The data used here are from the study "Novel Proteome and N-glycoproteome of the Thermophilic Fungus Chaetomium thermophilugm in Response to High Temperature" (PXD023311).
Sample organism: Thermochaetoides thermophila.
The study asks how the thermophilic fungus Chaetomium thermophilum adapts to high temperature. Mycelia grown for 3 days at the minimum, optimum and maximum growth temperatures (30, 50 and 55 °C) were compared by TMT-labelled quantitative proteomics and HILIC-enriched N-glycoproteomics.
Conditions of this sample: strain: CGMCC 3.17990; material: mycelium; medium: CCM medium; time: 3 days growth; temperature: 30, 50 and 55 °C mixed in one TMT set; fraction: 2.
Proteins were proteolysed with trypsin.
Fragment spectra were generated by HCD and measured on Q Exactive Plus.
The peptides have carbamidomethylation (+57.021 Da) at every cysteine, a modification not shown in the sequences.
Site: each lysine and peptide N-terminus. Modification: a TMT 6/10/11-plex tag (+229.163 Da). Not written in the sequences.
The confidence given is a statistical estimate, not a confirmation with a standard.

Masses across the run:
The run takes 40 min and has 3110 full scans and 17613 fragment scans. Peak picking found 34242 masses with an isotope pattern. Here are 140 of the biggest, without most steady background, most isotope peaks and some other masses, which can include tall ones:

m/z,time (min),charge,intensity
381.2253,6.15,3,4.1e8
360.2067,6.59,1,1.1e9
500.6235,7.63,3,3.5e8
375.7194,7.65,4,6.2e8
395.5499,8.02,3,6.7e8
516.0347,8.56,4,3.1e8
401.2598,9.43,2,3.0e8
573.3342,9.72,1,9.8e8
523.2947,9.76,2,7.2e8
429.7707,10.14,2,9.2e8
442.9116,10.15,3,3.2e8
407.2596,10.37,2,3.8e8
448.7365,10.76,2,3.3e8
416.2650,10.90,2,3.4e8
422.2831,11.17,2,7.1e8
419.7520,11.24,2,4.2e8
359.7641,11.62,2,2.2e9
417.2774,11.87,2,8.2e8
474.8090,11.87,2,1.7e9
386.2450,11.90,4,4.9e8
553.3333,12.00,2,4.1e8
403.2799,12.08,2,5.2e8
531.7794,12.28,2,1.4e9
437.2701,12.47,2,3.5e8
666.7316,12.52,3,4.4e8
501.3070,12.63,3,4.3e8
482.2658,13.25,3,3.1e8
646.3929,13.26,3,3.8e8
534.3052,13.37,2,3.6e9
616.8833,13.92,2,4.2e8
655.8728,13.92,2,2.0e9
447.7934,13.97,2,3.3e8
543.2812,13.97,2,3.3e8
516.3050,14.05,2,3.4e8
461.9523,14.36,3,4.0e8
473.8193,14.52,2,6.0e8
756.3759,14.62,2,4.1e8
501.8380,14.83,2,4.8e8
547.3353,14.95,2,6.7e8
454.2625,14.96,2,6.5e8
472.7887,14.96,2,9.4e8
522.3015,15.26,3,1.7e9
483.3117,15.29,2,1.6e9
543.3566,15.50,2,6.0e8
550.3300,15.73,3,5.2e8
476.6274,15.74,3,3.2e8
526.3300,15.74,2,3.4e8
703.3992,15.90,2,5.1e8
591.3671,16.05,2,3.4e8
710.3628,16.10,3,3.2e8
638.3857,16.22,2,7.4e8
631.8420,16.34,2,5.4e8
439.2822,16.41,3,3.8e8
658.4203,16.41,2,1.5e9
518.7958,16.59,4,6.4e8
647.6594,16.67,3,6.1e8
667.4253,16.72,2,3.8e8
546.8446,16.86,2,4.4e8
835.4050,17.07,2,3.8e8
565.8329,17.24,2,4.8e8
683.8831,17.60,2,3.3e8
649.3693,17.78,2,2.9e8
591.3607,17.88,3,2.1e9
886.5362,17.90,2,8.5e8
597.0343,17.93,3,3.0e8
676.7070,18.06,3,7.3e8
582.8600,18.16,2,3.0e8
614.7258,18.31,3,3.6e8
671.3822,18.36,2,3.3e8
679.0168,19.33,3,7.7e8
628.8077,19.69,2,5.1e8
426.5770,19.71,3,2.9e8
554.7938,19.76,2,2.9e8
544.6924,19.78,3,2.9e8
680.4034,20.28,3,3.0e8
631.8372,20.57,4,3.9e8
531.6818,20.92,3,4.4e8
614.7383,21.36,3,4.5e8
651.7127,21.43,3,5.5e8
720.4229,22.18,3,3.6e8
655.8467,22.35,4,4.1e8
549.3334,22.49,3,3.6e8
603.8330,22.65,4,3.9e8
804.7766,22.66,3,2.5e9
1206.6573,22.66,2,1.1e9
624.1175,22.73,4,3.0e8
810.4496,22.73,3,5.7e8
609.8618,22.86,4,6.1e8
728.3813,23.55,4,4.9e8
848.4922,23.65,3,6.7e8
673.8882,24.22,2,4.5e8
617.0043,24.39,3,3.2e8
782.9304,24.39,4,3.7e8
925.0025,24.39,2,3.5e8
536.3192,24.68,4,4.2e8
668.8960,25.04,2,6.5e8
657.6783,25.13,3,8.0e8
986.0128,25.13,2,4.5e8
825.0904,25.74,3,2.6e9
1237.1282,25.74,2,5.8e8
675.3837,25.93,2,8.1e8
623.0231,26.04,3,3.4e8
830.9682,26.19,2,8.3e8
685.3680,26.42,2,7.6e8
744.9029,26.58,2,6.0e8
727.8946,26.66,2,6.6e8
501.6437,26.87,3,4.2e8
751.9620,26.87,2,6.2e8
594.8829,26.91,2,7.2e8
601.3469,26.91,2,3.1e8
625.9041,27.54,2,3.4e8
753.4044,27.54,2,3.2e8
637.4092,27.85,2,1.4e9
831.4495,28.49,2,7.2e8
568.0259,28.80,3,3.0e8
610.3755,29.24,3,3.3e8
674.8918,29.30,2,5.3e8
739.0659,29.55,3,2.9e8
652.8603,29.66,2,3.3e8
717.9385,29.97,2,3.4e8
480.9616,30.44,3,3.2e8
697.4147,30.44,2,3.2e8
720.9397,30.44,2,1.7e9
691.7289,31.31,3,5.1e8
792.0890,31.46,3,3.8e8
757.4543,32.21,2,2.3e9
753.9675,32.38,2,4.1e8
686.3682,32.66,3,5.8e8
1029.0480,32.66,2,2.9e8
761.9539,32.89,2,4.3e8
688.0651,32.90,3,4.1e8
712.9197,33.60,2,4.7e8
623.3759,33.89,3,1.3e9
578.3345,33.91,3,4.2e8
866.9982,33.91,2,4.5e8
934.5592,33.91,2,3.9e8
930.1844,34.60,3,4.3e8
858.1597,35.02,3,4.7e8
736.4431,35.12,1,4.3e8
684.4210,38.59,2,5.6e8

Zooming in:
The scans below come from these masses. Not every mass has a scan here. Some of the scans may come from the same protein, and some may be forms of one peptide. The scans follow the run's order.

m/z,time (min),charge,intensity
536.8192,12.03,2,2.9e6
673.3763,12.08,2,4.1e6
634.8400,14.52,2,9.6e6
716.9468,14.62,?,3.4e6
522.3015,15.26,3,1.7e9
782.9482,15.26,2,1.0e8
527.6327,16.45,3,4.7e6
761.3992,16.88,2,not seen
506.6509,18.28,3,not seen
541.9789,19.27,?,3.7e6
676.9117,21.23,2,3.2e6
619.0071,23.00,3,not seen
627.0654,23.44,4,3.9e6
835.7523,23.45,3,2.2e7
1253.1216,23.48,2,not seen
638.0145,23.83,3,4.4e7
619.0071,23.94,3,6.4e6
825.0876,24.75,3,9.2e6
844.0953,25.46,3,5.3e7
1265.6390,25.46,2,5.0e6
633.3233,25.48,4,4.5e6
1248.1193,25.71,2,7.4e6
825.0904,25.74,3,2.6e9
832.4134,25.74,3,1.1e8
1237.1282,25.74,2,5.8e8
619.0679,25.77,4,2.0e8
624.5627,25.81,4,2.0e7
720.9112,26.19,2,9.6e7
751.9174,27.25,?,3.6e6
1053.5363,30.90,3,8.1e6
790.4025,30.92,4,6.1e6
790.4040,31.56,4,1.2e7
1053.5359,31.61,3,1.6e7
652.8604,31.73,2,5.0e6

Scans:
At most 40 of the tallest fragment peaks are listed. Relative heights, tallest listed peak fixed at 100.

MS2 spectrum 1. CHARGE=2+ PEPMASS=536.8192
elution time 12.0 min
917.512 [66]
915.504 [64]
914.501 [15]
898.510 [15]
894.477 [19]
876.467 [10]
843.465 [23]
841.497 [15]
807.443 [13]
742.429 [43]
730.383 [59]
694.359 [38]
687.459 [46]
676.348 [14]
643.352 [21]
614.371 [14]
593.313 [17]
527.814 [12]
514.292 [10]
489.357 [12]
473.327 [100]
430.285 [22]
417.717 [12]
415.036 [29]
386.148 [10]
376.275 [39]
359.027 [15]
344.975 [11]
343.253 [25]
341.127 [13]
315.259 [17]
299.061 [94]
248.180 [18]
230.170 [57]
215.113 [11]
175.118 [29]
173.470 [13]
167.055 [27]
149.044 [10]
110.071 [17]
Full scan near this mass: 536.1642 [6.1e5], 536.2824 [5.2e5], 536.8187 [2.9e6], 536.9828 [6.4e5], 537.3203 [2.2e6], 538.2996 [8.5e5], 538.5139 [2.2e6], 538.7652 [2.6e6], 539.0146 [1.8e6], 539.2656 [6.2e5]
Ranking: {"ISPSQVGR": "firm, 99%"}
From: NADH-ubiquinone oxidoreductase-like protein (CTHT_0011100, G0S0S8, Chaetomium thermophilum)
Assigned peaks: 175.118: y1, 215.113: y2-NH3, 230.170: tag ion, 315.259: a1, 343.253: b1, 430.285: b2, 527.814: precursor-H2O++, 614.371: b4, 643.352: y6, 730.383: y7, 742.429: b5, 841.497: b6, 898.510: b7

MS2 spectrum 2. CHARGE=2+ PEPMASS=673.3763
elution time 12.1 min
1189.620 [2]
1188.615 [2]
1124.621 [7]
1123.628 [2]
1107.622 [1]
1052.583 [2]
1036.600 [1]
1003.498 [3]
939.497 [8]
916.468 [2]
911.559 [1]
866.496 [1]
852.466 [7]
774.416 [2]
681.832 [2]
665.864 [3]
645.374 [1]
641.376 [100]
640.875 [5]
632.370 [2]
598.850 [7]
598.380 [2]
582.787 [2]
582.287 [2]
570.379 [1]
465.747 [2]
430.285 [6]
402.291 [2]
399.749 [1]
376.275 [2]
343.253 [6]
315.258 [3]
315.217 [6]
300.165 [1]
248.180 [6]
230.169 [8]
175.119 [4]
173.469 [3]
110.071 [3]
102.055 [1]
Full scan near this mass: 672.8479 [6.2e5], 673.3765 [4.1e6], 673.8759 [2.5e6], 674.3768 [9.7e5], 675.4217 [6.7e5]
Ranking: {"LSPAM[Oxidation]QGVAAR": "good, 90%"}
From: NADH-ubiquinone oxidoreductase-like protein (CTHT_0011100, G0S0S8, Chaetomium thermophilum)
Assigned peaks: 175.119: y1, 230.169: tag ion, 300.165: y3-NH3, 315.258: a1, 343.253: b1, 402.291: a2, 430.285: b2, 570.379: a4, 598.380: b4, 641.376: precursor-CH4SO++, 852.466: y9-CH4SO, 866.496: b7-CH4SO, 916.468: y9, 939.497: y10-CH4SO, 1003.498: y10, 1036.600: b9-CH4SO

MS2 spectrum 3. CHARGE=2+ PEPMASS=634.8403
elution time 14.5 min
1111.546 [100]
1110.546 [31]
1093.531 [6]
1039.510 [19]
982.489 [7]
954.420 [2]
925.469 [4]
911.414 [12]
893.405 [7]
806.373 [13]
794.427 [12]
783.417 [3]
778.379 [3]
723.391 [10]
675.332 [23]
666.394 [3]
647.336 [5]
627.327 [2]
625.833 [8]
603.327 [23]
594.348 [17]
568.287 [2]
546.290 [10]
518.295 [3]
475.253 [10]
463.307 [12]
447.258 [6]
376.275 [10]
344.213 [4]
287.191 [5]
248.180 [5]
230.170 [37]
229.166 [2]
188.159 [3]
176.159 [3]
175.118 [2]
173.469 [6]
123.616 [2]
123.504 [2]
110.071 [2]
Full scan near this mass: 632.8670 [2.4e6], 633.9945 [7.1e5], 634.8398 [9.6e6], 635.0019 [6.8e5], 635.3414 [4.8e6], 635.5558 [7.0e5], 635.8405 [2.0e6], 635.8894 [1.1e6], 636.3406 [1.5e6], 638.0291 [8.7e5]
Ranking: {"GGMAQ[Deamidated]MSK": "firm, 99%"}
From: Glucanase (CTHT_0031000, G0S477, Chaetomium thermophilum)
Assigned peaks: 230.170: tag ion, 287.191: b1, 344.213: b2, 376.275: y1, 447.258: a3, 463.307: y2, 475.253: b3, 518.295: a4, 546.290: b4, 594.348: y3, 625.833: precursor-H2O++, 647.336: a5, 675.332: b5, 723.391: y4, 778.379: a6, 794.427: y5, 806.373: b6, 893.405: b7, 925.469: y6, 982.489: y7

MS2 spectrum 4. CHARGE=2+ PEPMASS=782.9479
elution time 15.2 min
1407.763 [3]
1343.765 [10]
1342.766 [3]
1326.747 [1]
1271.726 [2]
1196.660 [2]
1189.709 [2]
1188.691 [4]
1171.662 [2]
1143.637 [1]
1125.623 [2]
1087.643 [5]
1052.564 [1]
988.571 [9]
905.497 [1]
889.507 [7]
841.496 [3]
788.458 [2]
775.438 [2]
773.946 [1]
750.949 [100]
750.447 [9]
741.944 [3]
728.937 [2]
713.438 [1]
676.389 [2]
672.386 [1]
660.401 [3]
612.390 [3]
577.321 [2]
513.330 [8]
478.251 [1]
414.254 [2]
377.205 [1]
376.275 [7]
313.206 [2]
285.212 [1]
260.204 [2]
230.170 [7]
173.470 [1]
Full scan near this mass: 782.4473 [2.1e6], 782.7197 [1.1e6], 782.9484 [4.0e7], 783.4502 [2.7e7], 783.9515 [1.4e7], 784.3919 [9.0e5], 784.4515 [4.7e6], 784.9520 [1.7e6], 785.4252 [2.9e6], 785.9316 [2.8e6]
Ranking: {"M[Oxidation]TVVTQFHK": "firm, 99%"}
From: Glucanase (CTHT_0031000, G0S477, Chaetomium thermophilum)
Assigned peaks: 230.170: tag ion, 376.275: y1, 377.205: b1, 414.254: b2-CH4SO, 478.251: b2, 513.330: y2, 577.321: b3, 612.390: b4-CH4SO, 660.401: y3, 676.389: b4, 713.438: b5-CH4SO, 750.949: precursor-CH4SO++, 773.946: precursor-H2O++, 788.458: y4, 841.496: b6-CH4SO, 889.507: y5, 905.497: b6, 988.571: y6, 1052.564: b7, 1087.643: y7, 1125.623: b8-CH4SO, 1171.662: y8-NH3, 1188.691: y8

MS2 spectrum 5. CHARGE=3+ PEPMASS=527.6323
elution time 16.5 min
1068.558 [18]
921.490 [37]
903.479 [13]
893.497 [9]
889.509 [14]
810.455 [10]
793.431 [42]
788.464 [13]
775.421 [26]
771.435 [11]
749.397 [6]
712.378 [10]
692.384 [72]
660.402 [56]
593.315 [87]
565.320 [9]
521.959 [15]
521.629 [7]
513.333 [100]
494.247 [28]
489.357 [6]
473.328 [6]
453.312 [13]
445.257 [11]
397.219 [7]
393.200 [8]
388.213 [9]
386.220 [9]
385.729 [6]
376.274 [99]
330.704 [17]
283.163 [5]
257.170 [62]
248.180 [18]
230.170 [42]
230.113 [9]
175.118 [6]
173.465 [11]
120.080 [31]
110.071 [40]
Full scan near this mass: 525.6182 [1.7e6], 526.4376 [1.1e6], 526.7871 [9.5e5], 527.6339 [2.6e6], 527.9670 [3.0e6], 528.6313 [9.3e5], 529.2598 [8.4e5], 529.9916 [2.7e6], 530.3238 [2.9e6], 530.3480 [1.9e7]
Relative to scan 4, the neutral mass is about 15.99 Da heavier. The peaks in common include scan 4's y1, y2, y3, y4 and y5. Shifted by that mass: scan 4's b1 to 393.200, b2 to 494.247, b3 to 593.315, b4 to 692.384, b6 to 921.490.
Ranking: {"M[Dioxidation]TVVTQFHK": "good, 90%"}
From: Glucanase (CTHT_0031000, G0S477, Chaetomium thermophilum)
Assigned peaks: 110.071: H immonium, 120.080: F immonium, 230.113: int(TQ), 230.170: tag ion, 257.170: y2++, 330.704: y3++, 376.274: y1, 386.220: y4-NH3++, 393.200: b1, 445.257: y5++, 494.247: b2, 513.333: y2, 521.629: precursor-H2O+++, 521.959: precursor-NH3+++, 565.320: a3, 593.315: b3, 660.402: y3, 692.384: b4, 771.435: y4-NH3, 775.421: b5-H2O, 788.464: y4, 793.431: b5, 889.509: y5, 893.497: a6, 903.479: b6-H2O, 921.490: b6, 1068.558: b7

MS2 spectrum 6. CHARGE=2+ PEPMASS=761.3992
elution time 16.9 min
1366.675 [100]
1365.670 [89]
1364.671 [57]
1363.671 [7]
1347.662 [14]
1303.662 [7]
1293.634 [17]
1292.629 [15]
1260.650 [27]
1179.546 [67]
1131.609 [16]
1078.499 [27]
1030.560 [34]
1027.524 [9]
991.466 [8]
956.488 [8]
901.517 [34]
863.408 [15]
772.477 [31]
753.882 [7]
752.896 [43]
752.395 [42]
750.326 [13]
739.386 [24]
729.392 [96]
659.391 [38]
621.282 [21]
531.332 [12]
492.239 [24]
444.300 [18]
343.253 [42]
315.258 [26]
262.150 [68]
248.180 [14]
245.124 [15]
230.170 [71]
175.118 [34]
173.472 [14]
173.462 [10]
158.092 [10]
Ranking: {"LTSQLEETESR": "firm, 99%"}
From: Protein CASP (CTHT_0067910, G0SGX5, Chaetomium thermophilum)
Assigned peaks: 158.092: y1-NH3, 175.118: y1, 230.170: tag ion, 245.124: y2-NH3, 262.150: y2, 315.258: a1, 343.253: b1, 444.300: b2, 492.239: y4, 531.332: b3, 621.282: y5, 659.391: b4, 750.326: y6, 752.395: precursor-H2O++, 752.896: precursor-H2O++ isotope, 772.477: b5, 863.408: y7, 901.517: b6, 991.466: y8, 1030.560: b7, 1078.499: y9, 1131.609: b8, 1179.546: y10, 1260.650: b9

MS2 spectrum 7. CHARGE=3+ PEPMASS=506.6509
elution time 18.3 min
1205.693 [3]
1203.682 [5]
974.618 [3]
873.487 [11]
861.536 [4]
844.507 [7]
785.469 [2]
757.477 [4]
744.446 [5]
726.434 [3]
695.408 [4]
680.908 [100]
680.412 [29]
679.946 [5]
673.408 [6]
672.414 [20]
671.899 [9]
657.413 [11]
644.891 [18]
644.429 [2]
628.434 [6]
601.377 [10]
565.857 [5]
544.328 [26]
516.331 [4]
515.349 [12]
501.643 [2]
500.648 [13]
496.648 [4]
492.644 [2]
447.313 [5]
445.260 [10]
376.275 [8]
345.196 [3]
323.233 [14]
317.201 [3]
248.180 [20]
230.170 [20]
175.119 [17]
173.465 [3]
Ranking: {"SAGVLSEIKR": "firm, 99%"}
From: Glucanase (CTHT_0031000, G0S477, Chaetomium thermophilum)
Assigned peaks: 175.119: y1, 230.170: tag ion, 317.201: b1, 323.233: y3++, 445.260: b3, 500.648: precursor-H2O+++, 515.349: y2-NH3, 516.331: a4, 544.328: b4, 565.857: y8++, 601.377: y9++, 628.434: y3-NH3, 657.413: b5, 672.414: b9++, 726.434: b6-H2O, 744.446: b6, 757.477: y4-NH3, 844.507: y5-NH3, 861.536: y5, 873.487: b7, 974.618: y6

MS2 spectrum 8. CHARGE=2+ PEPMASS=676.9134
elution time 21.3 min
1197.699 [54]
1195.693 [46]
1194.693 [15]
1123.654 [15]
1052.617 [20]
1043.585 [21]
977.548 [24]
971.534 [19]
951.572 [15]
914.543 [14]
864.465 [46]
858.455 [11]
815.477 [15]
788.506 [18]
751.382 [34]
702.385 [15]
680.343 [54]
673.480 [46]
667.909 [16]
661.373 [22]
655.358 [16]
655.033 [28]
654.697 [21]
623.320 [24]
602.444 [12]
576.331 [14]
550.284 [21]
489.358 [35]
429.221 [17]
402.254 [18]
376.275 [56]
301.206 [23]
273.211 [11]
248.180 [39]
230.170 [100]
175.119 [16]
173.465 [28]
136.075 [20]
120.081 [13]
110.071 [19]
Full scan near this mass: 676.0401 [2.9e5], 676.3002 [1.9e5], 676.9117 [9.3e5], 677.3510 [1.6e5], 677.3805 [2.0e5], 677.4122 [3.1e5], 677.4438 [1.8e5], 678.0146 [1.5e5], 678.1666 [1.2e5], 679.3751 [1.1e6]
Ranking: {"ATYDAIIK": "firm, 99%"}
From: 3-hydroxyisobutyrate dehydrogenase (CTHT_0036890, G0S7M8, Chaetomium thermophilum)
Assigned peaks: 136.075: Y immonium, 230.170: tag ion, 273.211: a1, 301.206: b1, 376.275: y1, 402.254: b2, 489.358: y2, 602.444: y3, 667.909: precursor-H2O++, 673.480: y4, 680.343: b4, 751.382: b5, 788.506: y5, 864.465: b6, 951.572: y6, 977.548: b7, 1052.617: y7

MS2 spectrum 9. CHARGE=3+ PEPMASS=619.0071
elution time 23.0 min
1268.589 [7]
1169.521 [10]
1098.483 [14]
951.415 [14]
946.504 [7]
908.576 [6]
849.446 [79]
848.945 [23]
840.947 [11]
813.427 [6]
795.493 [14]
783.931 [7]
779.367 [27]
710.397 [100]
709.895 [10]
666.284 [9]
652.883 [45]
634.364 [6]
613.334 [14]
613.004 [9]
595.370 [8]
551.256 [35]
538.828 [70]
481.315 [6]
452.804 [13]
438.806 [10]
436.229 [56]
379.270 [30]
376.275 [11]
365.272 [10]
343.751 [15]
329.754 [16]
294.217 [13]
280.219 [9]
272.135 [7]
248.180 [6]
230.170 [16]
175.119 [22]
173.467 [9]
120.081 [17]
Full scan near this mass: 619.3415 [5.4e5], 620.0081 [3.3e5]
Ranking: {"KVAFGDIDDFNR": "firm, 99%"}
From: Glucanase (CTHT_0031000, G0S477, Chaetomium thermophilum)
Assigned peaks: 120.081: F immonium, 175.119: y1, 230.170: tag ion, 272.135: y2-NH3, 294.217: b1++, 343.751: b2++, 379.270: b3++, 436.229: y3, 452.804: b4++, 481.315: b5++, 538.828: b6++, 551.256: y4, 595.370: b7++, 613.004: precursor-H2O+++, 613.334: precursor-NH3+++, 652.883: b8++, 666.284: y5, 710.397: b9++, 779.367: y6, 783.931: b10++, 840.947: b11++, 951.415: y8, 1098.483: y9, 1169.521: y10, 1268.589: y11

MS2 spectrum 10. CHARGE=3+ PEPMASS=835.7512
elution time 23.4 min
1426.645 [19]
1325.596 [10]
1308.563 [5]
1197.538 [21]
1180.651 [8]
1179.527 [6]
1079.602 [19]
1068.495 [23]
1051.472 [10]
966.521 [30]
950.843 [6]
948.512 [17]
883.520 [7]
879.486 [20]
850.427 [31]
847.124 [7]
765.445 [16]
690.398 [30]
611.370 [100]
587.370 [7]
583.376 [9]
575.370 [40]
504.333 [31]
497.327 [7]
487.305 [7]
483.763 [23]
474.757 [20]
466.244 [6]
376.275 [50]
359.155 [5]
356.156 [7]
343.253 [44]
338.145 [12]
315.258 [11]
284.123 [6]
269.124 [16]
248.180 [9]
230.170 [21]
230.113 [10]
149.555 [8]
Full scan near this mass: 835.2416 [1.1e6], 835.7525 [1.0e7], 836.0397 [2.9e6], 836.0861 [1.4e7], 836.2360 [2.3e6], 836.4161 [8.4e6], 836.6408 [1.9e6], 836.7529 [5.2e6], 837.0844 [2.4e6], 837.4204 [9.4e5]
Ranking: {"IPGNPGNSITQEW[Dioxidation]CDAQK": "good, 90%"}
From: Glucanase (CTHT_0031000, G0S477, Chaetomium thermophilum)
Assigned peaks: 230.113: int(TQ), 230.170: tag ion, 269.124: int(PGN), 315.258: a1, 343.253: b1, 356.156: int(PGNS), 359.155: int(TQE), 376.275: y1, 487.305: y2-NH3, 497.327: b3, 504.333: y2, 575.370: y3, 583.376: a4, 611.370: b4, 690.398: y4, 765.445: b6, 850.427: y5, 879.486: b7, 948.512: b8-H2O, 966.521: b8, 1051.472: y6-NH3, 1068.495: y6, 1079.602: b9, 1179.527: y7-H2O, 1180.651: b10, 1197.538: y7, 1308.563: y8-NH3, 1325.596: y8, 1426.645: y9

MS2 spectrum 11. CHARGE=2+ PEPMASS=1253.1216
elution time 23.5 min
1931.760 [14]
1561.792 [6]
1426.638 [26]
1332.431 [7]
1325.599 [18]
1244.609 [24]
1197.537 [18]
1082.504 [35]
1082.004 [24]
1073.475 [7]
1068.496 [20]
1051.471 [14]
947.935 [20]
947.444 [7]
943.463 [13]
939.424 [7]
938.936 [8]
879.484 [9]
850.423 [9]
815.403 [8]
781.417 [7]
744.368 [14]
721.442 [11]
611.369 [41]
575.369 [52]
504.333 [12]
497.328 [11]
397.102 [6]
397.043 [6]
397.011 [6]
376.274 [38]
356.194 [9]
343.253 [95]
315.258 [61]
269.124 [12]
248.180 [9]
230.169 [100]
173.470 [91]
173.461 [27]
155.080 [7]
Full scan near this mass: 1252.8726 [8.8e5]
Same neutral mass as scan 10, at another charge and at about the same time. The peaks in common include scan 10's y1, y2, y3, y5, y6, y7, y8 and y9.
Ranking: {"IPGNPGNSITQEW[Dioxidation]CDAQK": "good, 90%"}
From: Glucanase (CTHT_0031000, G0S477, Chaetomium thermophilum)
Assigned peaks: 155.080: int(PG), 230.169: tag ion, 269.124: int(PGN), 315.258: a1, 343.253: b1, 376.274: y1, 497.328: b3, 504.333: y2, 575.369: y3, 611.369: b4, 850.423: y5, 879.484: b7, 938.936: y14-H2O++, 939.424: y14-NH3++, 947.935: y14++, 1051.471: y6-NH3, 1068.496: y6, 1073.475: y17-NH3++, 1082.004: y17++, 1082.504: y17++ isotope, 1197.537: y7, 1244.609: precursor-NH3++, 1325.599: y8, 1426.638: y9

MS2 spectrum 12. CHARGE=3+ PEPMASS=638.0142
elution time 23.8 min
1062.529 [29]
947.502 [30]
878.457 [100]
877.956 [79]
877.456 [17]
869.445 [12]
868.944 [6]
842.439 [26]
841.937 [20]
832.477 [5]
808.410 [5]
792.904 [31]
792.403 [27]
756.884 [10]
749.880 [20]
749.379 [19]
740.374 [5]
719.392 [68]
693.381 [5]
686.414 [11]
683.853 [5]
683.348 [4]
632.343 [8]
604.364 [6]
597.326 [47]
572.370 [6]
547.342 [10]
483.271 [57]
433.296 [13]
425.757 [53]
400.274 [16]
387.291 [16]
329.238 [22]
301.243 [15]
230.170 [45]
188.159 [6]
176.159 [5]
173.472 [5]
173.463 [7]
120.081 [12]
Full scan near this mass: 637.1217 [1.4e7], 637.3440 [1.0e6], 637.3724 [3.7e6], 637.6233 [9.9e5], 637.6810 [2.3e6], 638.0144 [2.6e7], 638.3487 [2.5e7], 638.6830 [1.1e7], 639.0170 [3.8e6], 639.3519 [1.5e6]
Ranking: unassigned

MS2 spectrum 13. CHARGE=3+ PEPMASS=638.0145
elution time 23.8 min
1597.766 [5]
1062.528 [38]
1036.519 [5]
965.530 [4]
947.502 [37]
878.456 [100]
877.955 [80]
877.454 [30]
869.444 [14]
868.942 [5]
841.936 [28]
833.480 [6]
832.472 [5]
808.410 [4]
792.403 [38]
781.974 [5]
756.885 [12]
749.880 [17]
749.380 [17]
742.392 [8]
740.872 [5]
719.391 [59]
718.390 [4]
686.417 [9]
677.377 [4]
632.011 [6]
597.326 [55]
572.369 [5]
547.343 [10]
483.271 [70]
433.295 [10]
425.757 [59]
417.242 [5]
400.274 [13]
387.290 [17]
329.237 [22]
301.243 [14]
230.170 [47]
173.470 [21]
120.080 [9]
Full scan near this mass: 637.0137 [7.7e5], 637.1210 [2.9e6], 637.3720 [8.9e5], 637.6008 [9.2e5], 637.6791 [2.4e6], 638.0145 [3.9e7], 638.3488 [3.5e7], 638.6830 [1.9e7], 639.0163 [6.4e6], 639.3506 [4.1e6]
Ranking: no peptide assigned

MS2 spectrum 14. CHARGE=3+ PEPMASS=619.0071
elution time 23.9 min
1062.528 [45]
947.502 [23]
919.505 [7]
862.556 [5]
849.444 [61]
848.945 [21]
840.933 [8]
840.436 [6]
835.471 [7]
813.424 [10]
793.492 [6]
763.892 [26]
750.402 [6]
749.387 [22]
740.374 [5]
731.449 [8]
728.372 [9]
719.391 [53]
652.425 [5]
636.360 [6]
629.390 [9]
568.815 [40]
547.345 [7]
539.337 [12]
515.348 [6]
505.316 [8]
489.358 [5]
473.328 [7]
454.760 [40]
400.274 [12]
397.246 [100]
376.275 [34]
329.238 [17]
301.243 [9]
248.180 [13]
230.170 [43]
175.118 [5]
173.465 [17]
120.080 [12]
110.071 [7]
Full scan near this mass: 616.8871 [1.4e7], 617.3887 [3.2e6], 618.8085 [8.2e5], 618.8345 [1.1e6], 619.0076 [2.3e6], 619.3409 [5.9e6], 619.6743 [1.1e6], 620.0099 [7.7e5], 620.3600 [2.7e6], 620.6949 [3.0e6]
Ranking: {"VAFGDIDDFNRK": "firm, 99%"}
From: Glucanase (CTHT_0031000, G0S477, Chaetomium thermophilum)
Assigned peaks: 120.080: F immonium, 230.170: tag ion, 301.243: a1, 329.238: b1, 376.275: y1, 397.246: y4++, 400.274: b2, 454.760: y5++, 515.348: y2-NH3, 547.345: b3, 568.815: y7++, 629.390: y3-NH3, 719.391: b5, 728.372: y10++, 740.374: b11++, 763.892: y11++, 793.492: y4, 919.505: a7, 947.502: b7, 1062.528: b8

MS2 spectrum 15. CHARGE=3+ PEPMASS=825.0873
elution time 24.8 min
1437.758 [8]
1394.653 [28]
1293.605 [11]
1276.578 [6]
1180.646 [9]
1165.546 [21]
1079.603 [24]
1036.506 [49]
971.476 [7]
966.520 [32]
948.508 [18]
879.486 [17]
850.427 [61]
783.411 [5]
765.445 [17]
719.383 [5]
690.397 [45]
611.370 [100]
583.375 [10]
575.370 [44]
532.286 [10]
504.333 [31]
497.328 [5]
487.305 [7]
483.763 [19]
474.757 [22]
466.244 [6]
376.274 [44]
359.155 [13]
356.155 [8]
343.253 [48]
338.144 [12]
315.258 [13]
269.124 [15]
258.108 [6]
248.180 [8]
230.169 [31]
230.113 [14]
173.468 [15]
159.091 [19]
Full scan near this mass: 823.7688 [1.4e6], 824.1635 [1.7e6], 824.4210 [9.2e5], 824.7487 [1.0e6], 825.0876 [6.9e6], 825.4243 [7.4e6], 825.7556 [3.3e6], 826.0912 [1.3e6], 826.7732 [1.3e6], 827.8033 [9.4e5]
Relative to scan 11, the neutral mass is about 31.99 Da lighter. Recurring here: scan 11's b1, b3, b4, b7, y1, y2, y3 and y5. Shifted by that mass: that scan's y6 to 1036.506, y7 to 1165.546, y8 to 1293.605, y9 to 1394.653.
Ranking: {"IPGNPGNSITQEWCDAQK": "firm, 99%"}
From: Glucanase (CTHT_0031000, G0S477, Chaetomium thermophilum)
Assigned peaks: 159.091: W immonium, 230.113: int(TQ), 230.169: tag ion, 258.108: int(QE), 269.124: int(PGN), 315.258: a1, 343.253: b1, 356.155: int(PGNS), 359.155: int(TQE), 376.274: y1, 487.305: y2-NH3, 497.328: b3, 504.333: y2, 575.370: y3, 583.375: a4, 611.370: b4, 690.397: y4, 765.445: b6, 850.427: y5, 879.486: b7, 948.508: b8-H2O, 966.520: b8, 1036.506: y6, 1079.603: b9, 1165.546: y7, 1180.646: b10, 1276.578: y8-NH3, 1293.605: y8, 1394.653: y9, 1437.758: b12

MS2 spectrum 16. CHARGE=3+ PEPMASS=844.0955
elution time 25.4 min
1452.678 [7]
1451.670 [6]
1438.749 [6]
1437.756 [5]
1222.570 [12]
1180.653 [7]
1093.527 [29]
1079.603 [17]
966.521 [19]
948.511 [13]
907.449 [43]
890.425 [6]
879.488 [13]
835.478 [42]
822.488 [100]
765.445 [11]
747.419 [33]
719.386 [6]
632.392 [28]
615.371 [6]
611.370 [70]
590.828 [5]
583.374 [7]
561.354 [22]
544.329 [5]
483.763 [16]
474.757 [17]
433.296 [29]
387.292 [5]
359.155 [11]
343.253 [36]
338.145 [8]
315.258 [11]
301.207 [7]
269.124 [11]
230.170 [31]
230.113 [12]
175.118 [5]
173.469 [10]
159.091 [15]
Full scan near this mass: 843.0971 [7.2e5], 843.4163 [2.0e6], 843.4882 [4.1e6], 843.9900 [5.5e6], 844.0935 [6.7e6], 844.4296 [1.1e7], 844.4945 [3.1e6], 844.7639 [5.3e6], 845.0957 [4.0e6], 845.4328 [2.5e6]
Ranking: not identified

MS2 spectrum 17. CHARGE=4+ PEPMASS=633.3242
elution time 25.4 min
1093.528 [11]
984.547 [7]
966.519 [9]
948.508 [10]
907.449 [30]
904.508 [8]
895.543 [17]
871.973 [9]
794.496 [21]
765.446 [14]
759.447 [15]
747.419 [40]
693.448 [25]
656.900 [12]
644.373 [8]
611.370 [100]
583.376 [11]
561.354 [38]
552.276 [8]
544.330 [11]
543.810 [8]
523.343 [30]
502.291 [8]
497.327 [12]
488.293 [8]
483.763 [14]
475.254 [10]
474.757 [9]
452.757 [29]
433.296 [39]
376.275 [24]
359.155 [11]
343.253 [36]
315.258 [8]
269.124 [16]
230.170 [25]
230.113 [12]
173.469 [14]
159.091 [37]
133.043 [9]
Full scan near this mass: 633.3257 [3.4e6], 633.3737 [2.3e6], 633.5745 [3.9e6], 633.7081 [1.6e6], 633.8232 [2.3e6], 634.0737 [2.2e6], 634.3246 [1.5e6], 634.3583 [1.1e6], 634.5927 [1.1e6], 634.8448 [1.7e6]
Ranking: no reliable match

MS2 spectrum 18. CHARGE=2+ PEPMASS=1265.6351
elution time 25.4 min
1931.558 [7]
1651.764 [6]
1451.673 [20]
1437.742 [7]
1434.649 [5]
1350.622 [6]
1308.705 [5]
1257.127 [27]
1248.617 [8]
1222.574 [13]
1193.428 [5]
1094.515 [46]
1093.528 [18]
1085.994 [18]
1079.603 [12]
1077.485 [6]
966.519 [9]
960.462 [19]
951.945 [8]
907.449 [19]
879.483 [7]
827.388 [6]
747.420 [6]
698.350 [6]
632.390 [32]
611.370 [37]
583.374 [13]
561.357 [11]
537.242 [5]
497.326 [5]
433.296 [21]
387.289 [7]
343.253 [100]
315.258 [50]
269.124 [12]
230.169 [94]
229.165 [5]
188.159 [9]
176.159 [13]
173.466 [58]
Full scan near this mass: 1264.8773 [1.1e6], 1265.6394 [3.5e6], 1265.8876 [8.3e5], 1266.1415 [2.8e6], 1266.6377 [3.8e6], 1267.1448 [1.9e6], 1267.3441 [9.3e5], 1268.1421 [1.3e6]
Ranking: not identified

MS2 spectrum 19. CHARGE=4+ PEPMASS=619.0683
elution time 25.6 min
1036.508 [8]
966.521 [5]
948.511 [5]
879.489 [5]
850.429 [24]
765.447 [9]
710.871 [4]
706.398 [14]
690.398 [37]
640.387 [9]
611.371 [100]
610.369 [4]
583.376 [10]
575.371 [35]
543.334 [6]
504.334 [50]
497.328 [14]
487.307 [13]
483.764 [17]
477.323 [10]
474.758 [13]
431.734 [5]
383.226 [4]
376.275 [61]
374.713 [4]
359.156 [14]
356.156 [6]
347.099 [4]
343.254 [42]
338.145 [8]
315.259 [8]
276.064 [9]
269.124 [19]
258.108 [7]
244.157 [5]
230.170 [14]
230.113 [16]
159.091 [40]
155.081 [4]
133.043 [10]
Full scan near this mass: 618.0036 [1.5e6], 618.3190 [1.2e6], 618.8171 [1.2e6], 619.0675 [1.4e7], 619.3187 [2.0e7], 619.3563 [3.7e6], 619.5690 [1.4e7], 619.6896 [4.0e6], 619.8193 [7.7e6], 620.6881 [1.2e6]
The same neutral mass as scan 15, at another charge. Recurring here: scan 15's b7, b8, y1, y2, y3, y4, y5 and y6.
Ranking: {"IPGNPGNSITQEWCDAQK": "firm, 99%"}
From: Glucanase (CTHT_0031000, G0S477, Chaetomium thermophilum)
Assigned peaks: 133.043: C(cam) immonium, 155.081: int(PG), 159.091: W immonium, 230.113: int(TQ), 230.170: tag ion, 244.157: y2-NH3++, 258.108: int(QE), 269.124: int(PGN), 276.064: int(CD), 315.259: a1, 343.254: b1, 356.156: int(PGNS), 359.156: int(TQE), 376.275: y1, 487.307: y2-NH3, 497.328: b3, 504.334: y2, 575.371: y3, 583.376: a4, 611.371: b4, 690.398: y4, 765.447: b6, 850.429: y5, 879.489: b7, 948.511: b8-H2O, 966.521: b8, 1036.508: y6

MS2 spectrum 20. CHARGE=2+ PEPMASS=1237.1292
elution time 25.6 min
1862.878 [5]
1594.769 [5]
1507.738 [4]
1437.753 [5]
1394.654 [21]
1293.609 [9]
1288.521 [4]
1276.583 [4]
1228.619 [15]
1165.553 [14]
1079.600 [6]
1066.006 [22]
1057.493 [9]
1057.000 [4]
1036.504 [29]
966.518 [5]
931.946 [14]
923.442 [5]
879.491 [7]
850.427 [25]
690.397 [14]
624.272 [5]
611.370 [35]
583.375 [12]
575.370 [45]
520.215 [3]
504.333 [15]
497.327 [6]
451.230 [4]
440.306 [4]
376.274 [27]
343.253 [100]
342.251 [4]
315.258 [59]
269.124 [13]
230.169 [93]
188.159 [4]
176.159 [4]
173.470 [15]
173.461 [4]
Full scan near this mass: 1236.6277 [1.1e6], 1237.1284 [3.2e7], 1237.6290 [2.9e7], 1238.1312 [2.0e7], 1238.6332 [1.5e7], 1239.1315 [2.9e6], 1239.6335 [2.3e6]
The same neutral mass as scan 19, at another charge and at about the same time. Recurring here: that scan's b7, b8, y1, y2, y3, y4, y5 and y6.
Ranking: {"IPGNPGNSITQEWCDAQK": "firm, 99%"}
From: Glucanase (CTHT_0031000, G0S477, Chaetomium thermophilum)
Assigned peaks: 230.169: tag ion, 269.124: int(PGN), 315.258: a1, 343.253: b1, 376.274: y1, 440.306: b2, 497.327: b3, 504.333: y2, 575.370: y3, 583.375: a4, 611.370: b4, 690.397: y4, 850.427: y5, 879.491: b7, 931.946: y14++, 966.518: b8, 1036.504: y6, 1057.000: y17-H2O++, 1057.493: y17-NH3++, 1066.006: y17++, 1079.600: b9, 1165.553: y7, 1228.619: precursor-NH3++, 1276.583: y8-NH3, 1293.609: y8, 1394.654: y9, 1437.753: b12, 1507.738: y10, 1594.769: y11, 1862.878: y14

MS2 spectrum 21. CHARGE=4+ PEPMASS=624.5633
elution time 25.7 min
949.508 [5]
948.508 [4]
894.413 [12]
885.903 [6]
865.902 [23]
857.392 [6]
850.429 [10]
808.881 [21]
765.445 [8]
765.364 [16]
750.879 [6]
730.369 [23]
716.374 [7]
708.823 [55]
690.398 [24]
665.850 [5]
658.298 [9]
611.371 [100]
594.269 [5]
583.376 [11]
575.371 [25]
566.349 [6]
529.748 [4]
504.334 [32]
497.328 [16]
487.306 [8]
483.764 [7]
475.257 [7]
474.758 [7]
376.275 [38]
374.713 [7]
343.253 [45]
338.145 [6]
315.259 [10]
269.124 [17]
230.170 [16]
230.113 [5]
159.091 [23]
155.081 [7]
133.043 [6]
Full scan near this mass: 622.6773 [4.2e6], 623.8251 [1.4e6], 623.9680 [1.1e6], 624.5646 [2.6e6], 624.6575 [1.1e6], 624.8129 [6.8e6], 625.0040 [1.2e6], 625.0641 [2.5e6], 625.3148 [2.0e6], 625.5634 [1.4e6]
Relative to scan 19, this peptide measures about 21.98 Da heavier. Shared peaks include scan 19's b3, b4, b6, y1, y2, y3, y4 and y5.
Ranking: {"IPGNPGNSITQEWCDAQK, carrying a sodium ion in place of a proton (+21.982 Da) at an undetermined site": "good, 90%"}
From: Glucanase (CTHT_0031000, G0S477, Chaetomium thermophilum)
Assigned peaks: 133.043: C(cam) immonium, 155.081: int(PG), 159.091: W immonium, 230.113: int(TQ), 230.170: tag ion, 269.124: int(PGN), 315.259: a1, 343.253: b1, 376.275: y1, 487.306: y2-NH3, 497.328: b3, 504.334: y2, 575.371: y3, 583.376: a4, 594.269: y7++, 611.371: b4, 658.298: y8++, 690.398: y4, 708.823: y9++, 765.364: y10++, 765.445: b6, 808.881: y11++, 850.429: y5, 857.392: y12-NH3++, 865.902: y12++, 885.903: y13-NH3++, 894.413: y13++, 948.508: b8-H2O, 949.508: b8-H2O isotope

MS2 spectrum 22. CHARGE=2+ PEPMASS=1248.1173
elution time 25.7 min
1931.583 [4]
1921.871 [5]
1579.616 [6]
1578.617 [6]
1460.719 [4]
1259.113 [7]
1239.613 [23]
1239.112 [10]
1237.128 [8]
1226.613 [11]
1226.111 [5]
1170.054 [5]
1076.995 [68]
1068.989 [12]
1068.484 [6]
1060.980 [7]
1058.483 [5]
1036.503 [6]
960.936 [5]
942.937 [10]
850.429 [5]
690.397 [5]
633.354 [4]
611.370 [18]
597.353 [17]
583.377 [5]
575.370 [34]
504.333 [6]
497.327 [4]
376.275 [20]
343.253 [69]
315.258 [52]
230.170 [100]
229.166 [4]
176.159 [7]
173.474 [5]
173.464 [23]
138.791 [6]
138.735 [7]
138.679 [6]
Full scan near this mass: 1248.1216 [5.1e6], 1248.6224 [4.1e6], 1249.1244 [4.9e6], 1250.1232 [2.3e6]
The same neutral mass as scan 21, at another charge and at about the same time. Recurring here: scan 21's b1, b3, b4, y1, y2, y3, y4 and y5.
Ranking: {"IPGNPGNSITQEWCDAQK and a sodium ion in place of a proton (+21.982 Da), position not fixed by the fragments": "good, 90%"}
From: Glucanase (CTHT_0031000, G0S477, Chaetomium thermophilum)
Assigned peaks: 230.170: tag ion, 315.258: a1, 343.253: b1, 376.275: y1, 497.327: b3, 504.333: y2, 575.370: y3, 583.377: a4, 611.370: b4, 690.397: y4, 850.429: y5, 942.937: y14++, 1036.503: y6, 1068.484: y17-NH3++, 1068.989: y17-NH3++ isotope, 1076.995: y17++, 1239.112: precursor-H2O++, 1239.613: precursor-NH3++

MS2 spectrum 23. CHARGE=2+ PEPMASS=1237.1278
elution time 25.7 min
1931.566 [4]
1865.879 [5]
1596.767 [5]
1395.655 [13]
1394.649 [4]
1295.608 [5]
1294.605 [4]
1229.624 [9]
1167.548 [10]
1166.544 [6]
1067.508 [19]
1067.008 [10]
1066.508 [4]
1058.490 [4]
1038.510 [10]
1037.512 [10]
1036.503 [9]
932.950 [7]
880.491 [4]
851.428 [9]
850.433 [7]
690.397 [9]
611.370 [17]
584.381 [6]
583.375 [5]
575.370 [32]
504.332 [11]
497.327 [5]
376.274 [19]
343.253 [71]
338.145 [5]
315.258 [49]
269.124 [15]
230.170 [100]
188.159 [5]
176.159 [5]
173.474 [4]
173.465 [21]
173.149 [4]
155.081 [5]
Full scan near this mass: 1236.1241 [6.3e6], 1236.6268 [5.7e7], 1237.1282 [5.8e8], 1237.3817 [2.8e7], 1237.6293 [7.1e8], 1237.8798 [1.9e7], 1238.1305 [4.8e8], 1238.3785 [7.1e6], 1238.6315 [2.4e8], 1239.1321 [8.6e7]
The same neutral mass as scan 15, in a different charge state. Shared peaks include that scan's b4, y1, y2, y3, y4, y5, y6 and y9.
Ranking: {"IPGNPGNSITQEWCDAQK": "firm, 99%"}
From: Glucanase (CTHT_0031000, G0S477, Chaetomium thermophilum)
Assigned peaks: 155.081: int(PG), 230.170: tag ion, 269.124: int(PGN), 315.258: a1, 343.253: b1, 376.274: y1, 497.327: b3, 504.332: y2, 575.370: y3, 583.375: a4, 611.370: b4, 690.397: y4, 850.433: y5, 1036.503: y6, 1037.512: y6 isotope, 1038.510: y6 2nd isotope, 1394.649: y9

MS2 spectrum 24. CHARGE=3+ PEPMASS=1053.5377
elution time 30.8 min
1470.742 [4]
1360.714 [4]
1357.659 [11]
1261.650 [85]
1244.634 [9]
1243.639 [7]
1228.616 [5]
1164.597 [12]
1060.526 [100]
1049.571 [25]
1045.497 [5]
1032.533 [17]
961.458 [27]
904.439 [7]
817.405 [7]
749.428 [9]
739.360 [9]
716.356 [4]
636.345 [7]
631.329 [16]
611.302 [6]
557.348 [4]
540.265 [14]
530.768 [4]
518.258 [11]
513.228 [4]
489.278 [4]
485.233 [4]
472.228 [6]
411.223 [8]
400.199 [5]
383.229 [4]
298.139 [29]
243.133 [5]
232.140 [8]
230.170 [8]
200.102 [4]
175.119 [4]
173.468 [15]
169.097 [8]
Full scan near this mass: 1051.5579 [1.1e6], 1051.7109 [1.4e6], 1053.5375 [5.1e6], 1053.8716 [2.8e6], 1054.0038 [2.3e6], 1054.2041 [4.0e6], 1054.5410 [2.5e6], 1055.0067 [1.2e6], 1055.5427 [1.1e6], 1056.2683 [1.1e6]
Ranking: {"GACPTTSGVPAEIEAQVPN[Deamidated]SNVIFSNIR": "firm, 98%"}
From: Glucanase (CTHT_0031000, G0S477, Chaetomium thermophilum)
Assigned peaks: 169.097: int(PA), 175.119: y1, 200.102: int(AQ), 230.170: tag ion, 243.133: int(EI), 298.139: int(PAE), 411.223: int(PAEI), 489.278: y4, 513.228: int(PN[Deamidated]SNV), 518.258: b3, 540.265: int(PAEIE), 611.302: int(PAEIEA), 631.329: y11++, 636.345: y5, 716.356: b5, 749.428: y6, 817.405: b6, 904.439: b7, 961.458: b8, 1032.533: a9, 1049.571: y9, 1060.526: b9, 1164.597: y10, 1228.616: b11, 1243.639: y11-H2O, 1244.634: y11-NH3, 1261.650: y11, 1357.659: b12, 1360.714: y12, 1470.742: b13

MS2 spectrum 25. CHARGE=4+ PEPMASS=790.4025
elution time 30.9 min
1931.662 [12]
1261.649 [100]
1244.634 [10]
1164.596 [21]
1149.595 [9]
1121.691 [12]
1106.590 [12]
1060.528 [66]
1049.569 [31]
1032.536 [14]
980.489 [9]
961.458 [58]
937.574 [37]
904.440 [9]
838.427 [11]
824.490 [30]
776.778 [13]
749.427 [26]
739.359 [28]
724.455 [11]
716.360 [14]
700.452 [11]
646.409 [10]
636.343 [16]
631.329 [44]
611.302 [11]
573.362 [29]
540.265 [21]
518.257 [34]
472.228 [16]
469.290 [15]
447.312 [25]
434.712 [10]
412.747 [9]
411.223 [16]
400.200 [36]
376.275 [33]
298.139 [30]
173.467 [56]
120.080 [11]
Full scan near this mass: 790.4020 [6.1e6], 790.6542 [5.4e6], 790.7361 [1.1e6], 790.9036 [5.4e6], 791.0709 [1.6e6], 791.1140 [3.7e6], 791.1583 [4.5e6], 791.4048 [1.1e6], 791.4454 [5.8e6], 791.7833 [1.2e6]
The same neutral mass as scan 24, at another charge and at about the same time. Recurring here: scan 24's b8, b9, y5, y6, y9, y10, y11 and y11++.
Ranking: {"GACPTTSGVPAEIEAQVPN[Deamidated]SNVIFSNIR": "good, 90%"}
From: Glucanase (CTHT_0031000, G0S477, Chaetomium thermophilum)
Assigned peaks: 120.080: F immonium, 298.139: int(PAE), 411.223: int(PAEI), 518.257: b3, 540.265: int(PAEIE), 611.302: int(PAEIEA), 631.329: y11++, 636.343: y5, 716.360: b5, 749.427: y6, 904.440: b7, 961.458: b8, 1032.536: y9-NH3, 1049.569: y9, 1060.528: b9, 1164.596: y10, 1244.634: y11-NH3, 1261.649: y11

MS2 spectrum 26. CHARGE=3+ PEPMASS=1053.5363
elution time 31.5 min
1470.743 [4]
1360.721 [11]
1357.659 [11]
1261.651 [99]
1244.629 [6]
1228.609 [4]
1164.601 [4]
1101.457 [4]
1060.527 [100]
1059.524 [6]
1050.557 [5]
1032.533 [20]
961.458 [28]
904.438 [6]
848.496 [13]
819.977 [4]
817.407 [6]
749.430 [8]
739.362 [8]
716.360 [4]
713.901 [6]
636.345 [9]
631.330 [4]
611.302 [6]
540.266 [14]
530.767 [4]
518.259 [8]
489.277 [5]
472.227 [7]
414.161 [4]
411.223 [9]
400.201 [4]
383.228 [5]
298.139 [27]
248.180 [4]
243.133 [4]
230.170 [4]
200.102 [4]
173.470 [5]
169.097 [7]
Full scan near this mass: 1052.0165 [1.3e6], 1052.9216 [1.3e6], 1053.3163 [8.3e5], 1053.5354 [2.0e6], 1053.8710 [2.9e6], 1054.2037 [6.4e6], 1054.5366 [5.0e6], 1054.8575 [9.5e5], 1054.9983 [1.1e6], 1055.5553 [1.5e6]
Same precursor as scan 24. A modification may sit on another residue here, which would move the fragments between the two sites. The peaks in common include that scan's b13, y4, y5, y6, y10, y11, y11++ and y12.
Ranking: {"GACPTTSGVPAEIEAQVPNSN[Deamidated]VIFSNIR": "firm, 98%"}
From: Glucanase (CTHT_0031000, G0S477, Chaetomium thermophilum)
Assigned peaks: 169.097: int(PA), 200.102: int(AQ), 230.170: tag ion, 243.133: int(EI), 298.139: int(PAE), 411.223: int(PAEI), 414.161: int(PNSN[Deamidated]), 489.277: y4, 518.259: b3, 540.266: int(PAEIE), 611.302: int(PAEIEA), 631.330: y11++, 636.345: y5, 716.360: b5, 749.430: y6, 817.407: b6, 848.496: y7, 904.438: b7, 961.458: b8, 1032.533: a9, 1050.557: y9, 1060.527: b9, 1164.601: y10, 1228.609: b11, 1244.629: y11-NH3, 1261.651: y11, 1357.659: b12, 1360.721: y12, 1470.743: b13

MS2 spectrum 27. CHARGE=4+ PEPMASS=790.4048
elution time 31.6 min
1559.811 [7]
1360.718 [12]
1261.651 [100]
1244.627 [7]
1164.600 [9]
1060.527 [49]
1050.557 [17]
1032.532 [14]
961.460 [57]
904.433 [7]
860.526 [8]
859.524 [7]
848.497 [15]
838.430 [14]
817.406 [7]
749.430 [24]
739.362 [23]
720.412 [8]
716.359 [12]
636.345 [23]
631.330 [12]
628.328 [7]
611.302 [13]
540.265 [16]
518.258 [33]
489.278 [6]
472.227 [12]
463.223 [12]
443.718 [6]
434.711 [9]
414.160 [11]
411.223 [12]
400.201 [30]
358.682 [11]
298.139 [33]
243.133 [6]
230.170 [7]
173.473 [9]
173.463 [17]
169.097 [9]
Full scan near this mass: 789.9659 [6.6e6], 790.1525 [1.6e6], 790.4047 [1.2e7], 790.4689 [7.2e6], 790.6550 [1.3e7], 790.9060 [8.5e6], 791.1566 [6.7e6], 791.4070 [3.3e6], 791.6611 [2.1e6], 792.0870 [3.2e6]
The same neutral mass as scan 24, at another charge. A modification may sit on another residue here, which would move the fragments between the two sites. The peaks in common include scan 24's b9, y4, y5, y6, y10, y11, y11++ and y12.
Ranking: {"GACPTTSGVPAEIEAQVPNSN[Deamidated]VIFSNIR": "good, 95%"}
From: Glucanase (CTHT_0031000, G0S477, Chaetomium thermophilum)
Assigned peaks: 169.097: int(PA), 230.170: tag ion, 243.133: int(EI), 298.139: int(PAE), 411.223: int(PAEI), 414.160: int(PNSN[Deamidated]), 489.278: y4, 518.258: b3, 540.265: int(PAEIE), 611.302: int(PAEIEA), 631.330: y11++, 636.345: y5, 716.359: b5, 749.430: y6, 817.406: b6, 848.497: y7, 904.433: b7, 961.460: b8, 1032.532: a9, 1050.557: y9, 1060.527: b9, 1164.600: y10, 1244.627: y11-NH3, 1261.651: y11, 1360.718: y12, 1559.811: y14

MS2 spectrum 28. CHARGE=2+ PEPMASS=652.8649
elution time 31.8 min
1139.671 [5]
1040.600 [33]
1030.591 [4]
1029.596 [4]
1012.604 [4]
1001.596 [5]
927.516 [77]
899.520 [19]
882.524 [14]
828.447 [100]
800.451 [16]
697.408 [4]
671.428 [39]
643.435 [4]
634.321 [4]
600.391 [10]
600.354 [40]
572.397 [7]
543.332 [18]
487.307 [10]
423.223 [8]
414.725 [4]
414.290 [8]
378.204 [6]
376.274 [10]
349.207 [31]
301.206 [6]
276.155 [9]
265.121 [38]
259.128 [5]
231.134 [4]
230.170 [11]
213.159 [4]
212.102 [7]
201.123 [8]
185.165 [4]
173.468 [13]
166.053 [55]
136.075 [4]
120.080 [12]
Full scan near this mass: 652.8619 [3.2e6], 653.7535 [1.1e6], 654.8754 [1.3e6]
Ranking: {"ALEGPMVLVM[Oxidation]": "good, 90%"}
From: Glucanase (CTHT_0031000, G0S477, Chaetomium thermophilum)
Assigned peaks: 166.053: y1, 185.165: int(VL-CO), 201.123: y2-CH4SO, 213.159: int(VL), 230.170: tag ion, 265.121: y2, 301.206: b1, 378.204: y3, 414.290: b2, 543.332: b3, 600.354: b4, 697.408: b5, 800.451: a6, 828.447: b6, 899.520: a7, 927.516: b7, 1012.604: a8, 1040.600: b8, 1139.671: b9

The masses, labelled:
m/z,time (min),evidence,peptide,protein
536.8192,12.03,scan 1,ISPSQVGR,NADH-ubiquinone oxidoreductase-like protein (G0S0S8)
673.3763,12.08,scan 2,LSPAM[Oxidation]QGVAAR,NADH-ubiquinone oxidoreductase-like protein (G0S0S8)
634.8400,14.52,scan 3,GGMAQ[Deamidated]MSK,Glucanase (G0S477)
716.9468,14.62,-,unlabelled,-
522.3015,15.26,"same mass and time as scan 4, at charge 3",M[Oxidation]TVVTQFHK,Glucanase (G0S477)
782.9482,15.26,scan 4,M[Oxidation]TVVTQFHK,Glucanase (G0S477)
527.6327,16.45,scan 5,M[Dioxidation]TVVTQFHK,Glucanase (G0S477)
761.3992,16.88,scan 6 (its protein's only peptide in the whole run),LTSQLEETESR,Protein CASP (G0SGX5) (rests on one peptide)
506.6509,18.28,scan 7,SAGVLSEIKR,Glucanase (G0S477)
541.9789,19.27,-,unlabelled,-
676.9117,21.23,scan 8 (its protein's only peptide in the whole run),ATYDAIIK,3-hydroxyisobutyrate dehydrogenase (G0S7M8) (rests on one peptide)
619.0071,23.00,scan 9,KVAFGDIDDFNR,Glucanase (G0S477)
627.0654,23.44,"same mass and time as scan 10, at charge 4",IPGNPGNSITQEW[Dioxidation]CDAQK,Glucanase (G0S477)
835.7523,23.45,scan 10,IPGNPGNSITQEW[Dioxidation]CDAQK,Glucanase (G0S477)
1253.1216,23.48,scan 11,IPGNPGNSITQEW[Dioxidation]CDAQK,Glucanase (G0S477)
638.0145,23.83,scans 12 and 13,unlabelled,-
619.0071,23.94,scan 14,VAFGDIDDFNRK,Glucanase (G0S477)
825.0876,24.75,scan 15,IPGNPGNSITQEWCDAQK,Glucanase (G0S477)
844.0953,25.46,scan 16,unlabelled,-
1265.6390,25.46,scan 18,unlabelled,-
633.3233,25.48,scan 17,unlabelled,-
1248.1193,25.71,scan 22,"IPGNPGNSITQEWCDAQK, carrying a sodium ion in place of a proton (+21.982 Da) at an undetermined site",Glucanase (G0S477)
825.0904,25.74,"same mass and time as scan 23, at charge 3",IPGNPGNSITQEWCDAQK,Glucanase (G0S477)
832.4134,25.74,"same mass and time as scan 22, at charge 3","IPGNPGNSITQEWCDAQK and a sodium ion in place of a proton (+21.982 Da), position not fixed by the fragments",Glucanase (G0S477)
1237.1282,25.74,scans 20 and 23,IPGNPGNSITQEWCDAQK,Glucanase (G0S477)
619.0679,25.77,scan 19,IPGNPGNSITQEWCDAQK,Glucanase (G0S477)
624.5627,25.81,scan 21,"IPGNPGNSITQEWCDAQK and a sodium ion in place of a proton (+21.982 Da), position not fixed by the fragments",Glucanase (G0S477)
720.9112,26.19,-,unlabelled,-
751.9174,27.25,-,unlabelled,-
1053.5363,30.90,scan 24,GACPTTSGVPAEIEAQVPN[Deamidated]SNVIFSNIR,Glucanase (G0S477)
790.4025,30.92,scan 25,GACPTTSGVPAEIEAQVPN[Deamidated]SNVIFSNIR,Glucanase (G0S477)
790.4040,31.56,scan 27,GACPTTSGVPAEIEAQVPNSN[Deamidated]VIFSNIR,Glucanase (G0S477)
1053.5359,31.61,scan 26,GACPTTSGVPAEIEAQVPNSN[Deamidated]VIFSNIR,Glucanase (G0S477)
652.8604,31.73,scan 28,ALEGPMVLVM[Oxidation],Glucanase (G0S477)

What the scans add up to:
- Scans 1 and 2: 2 peptides of NADH-ubiquinone oxidoreductase-like protein (CTHT_0011100, G0S0S8, Chaetomium thermophilum). These scans cover residues 61-68 and 131-141 of its 191 residues.
- Scans 3, 4, 5, 7, 9, 10, 11, 14, 15, 19, 20, 21, 22, 23, 24, 25, 26, 27 and 28: 8 peptides of Glucanase (CTHT_0031000, G0S477, Chaetomium thermophilum). These scans cover residues 305-313, 315-324, 340-387 and 417-444 of its 530 residues.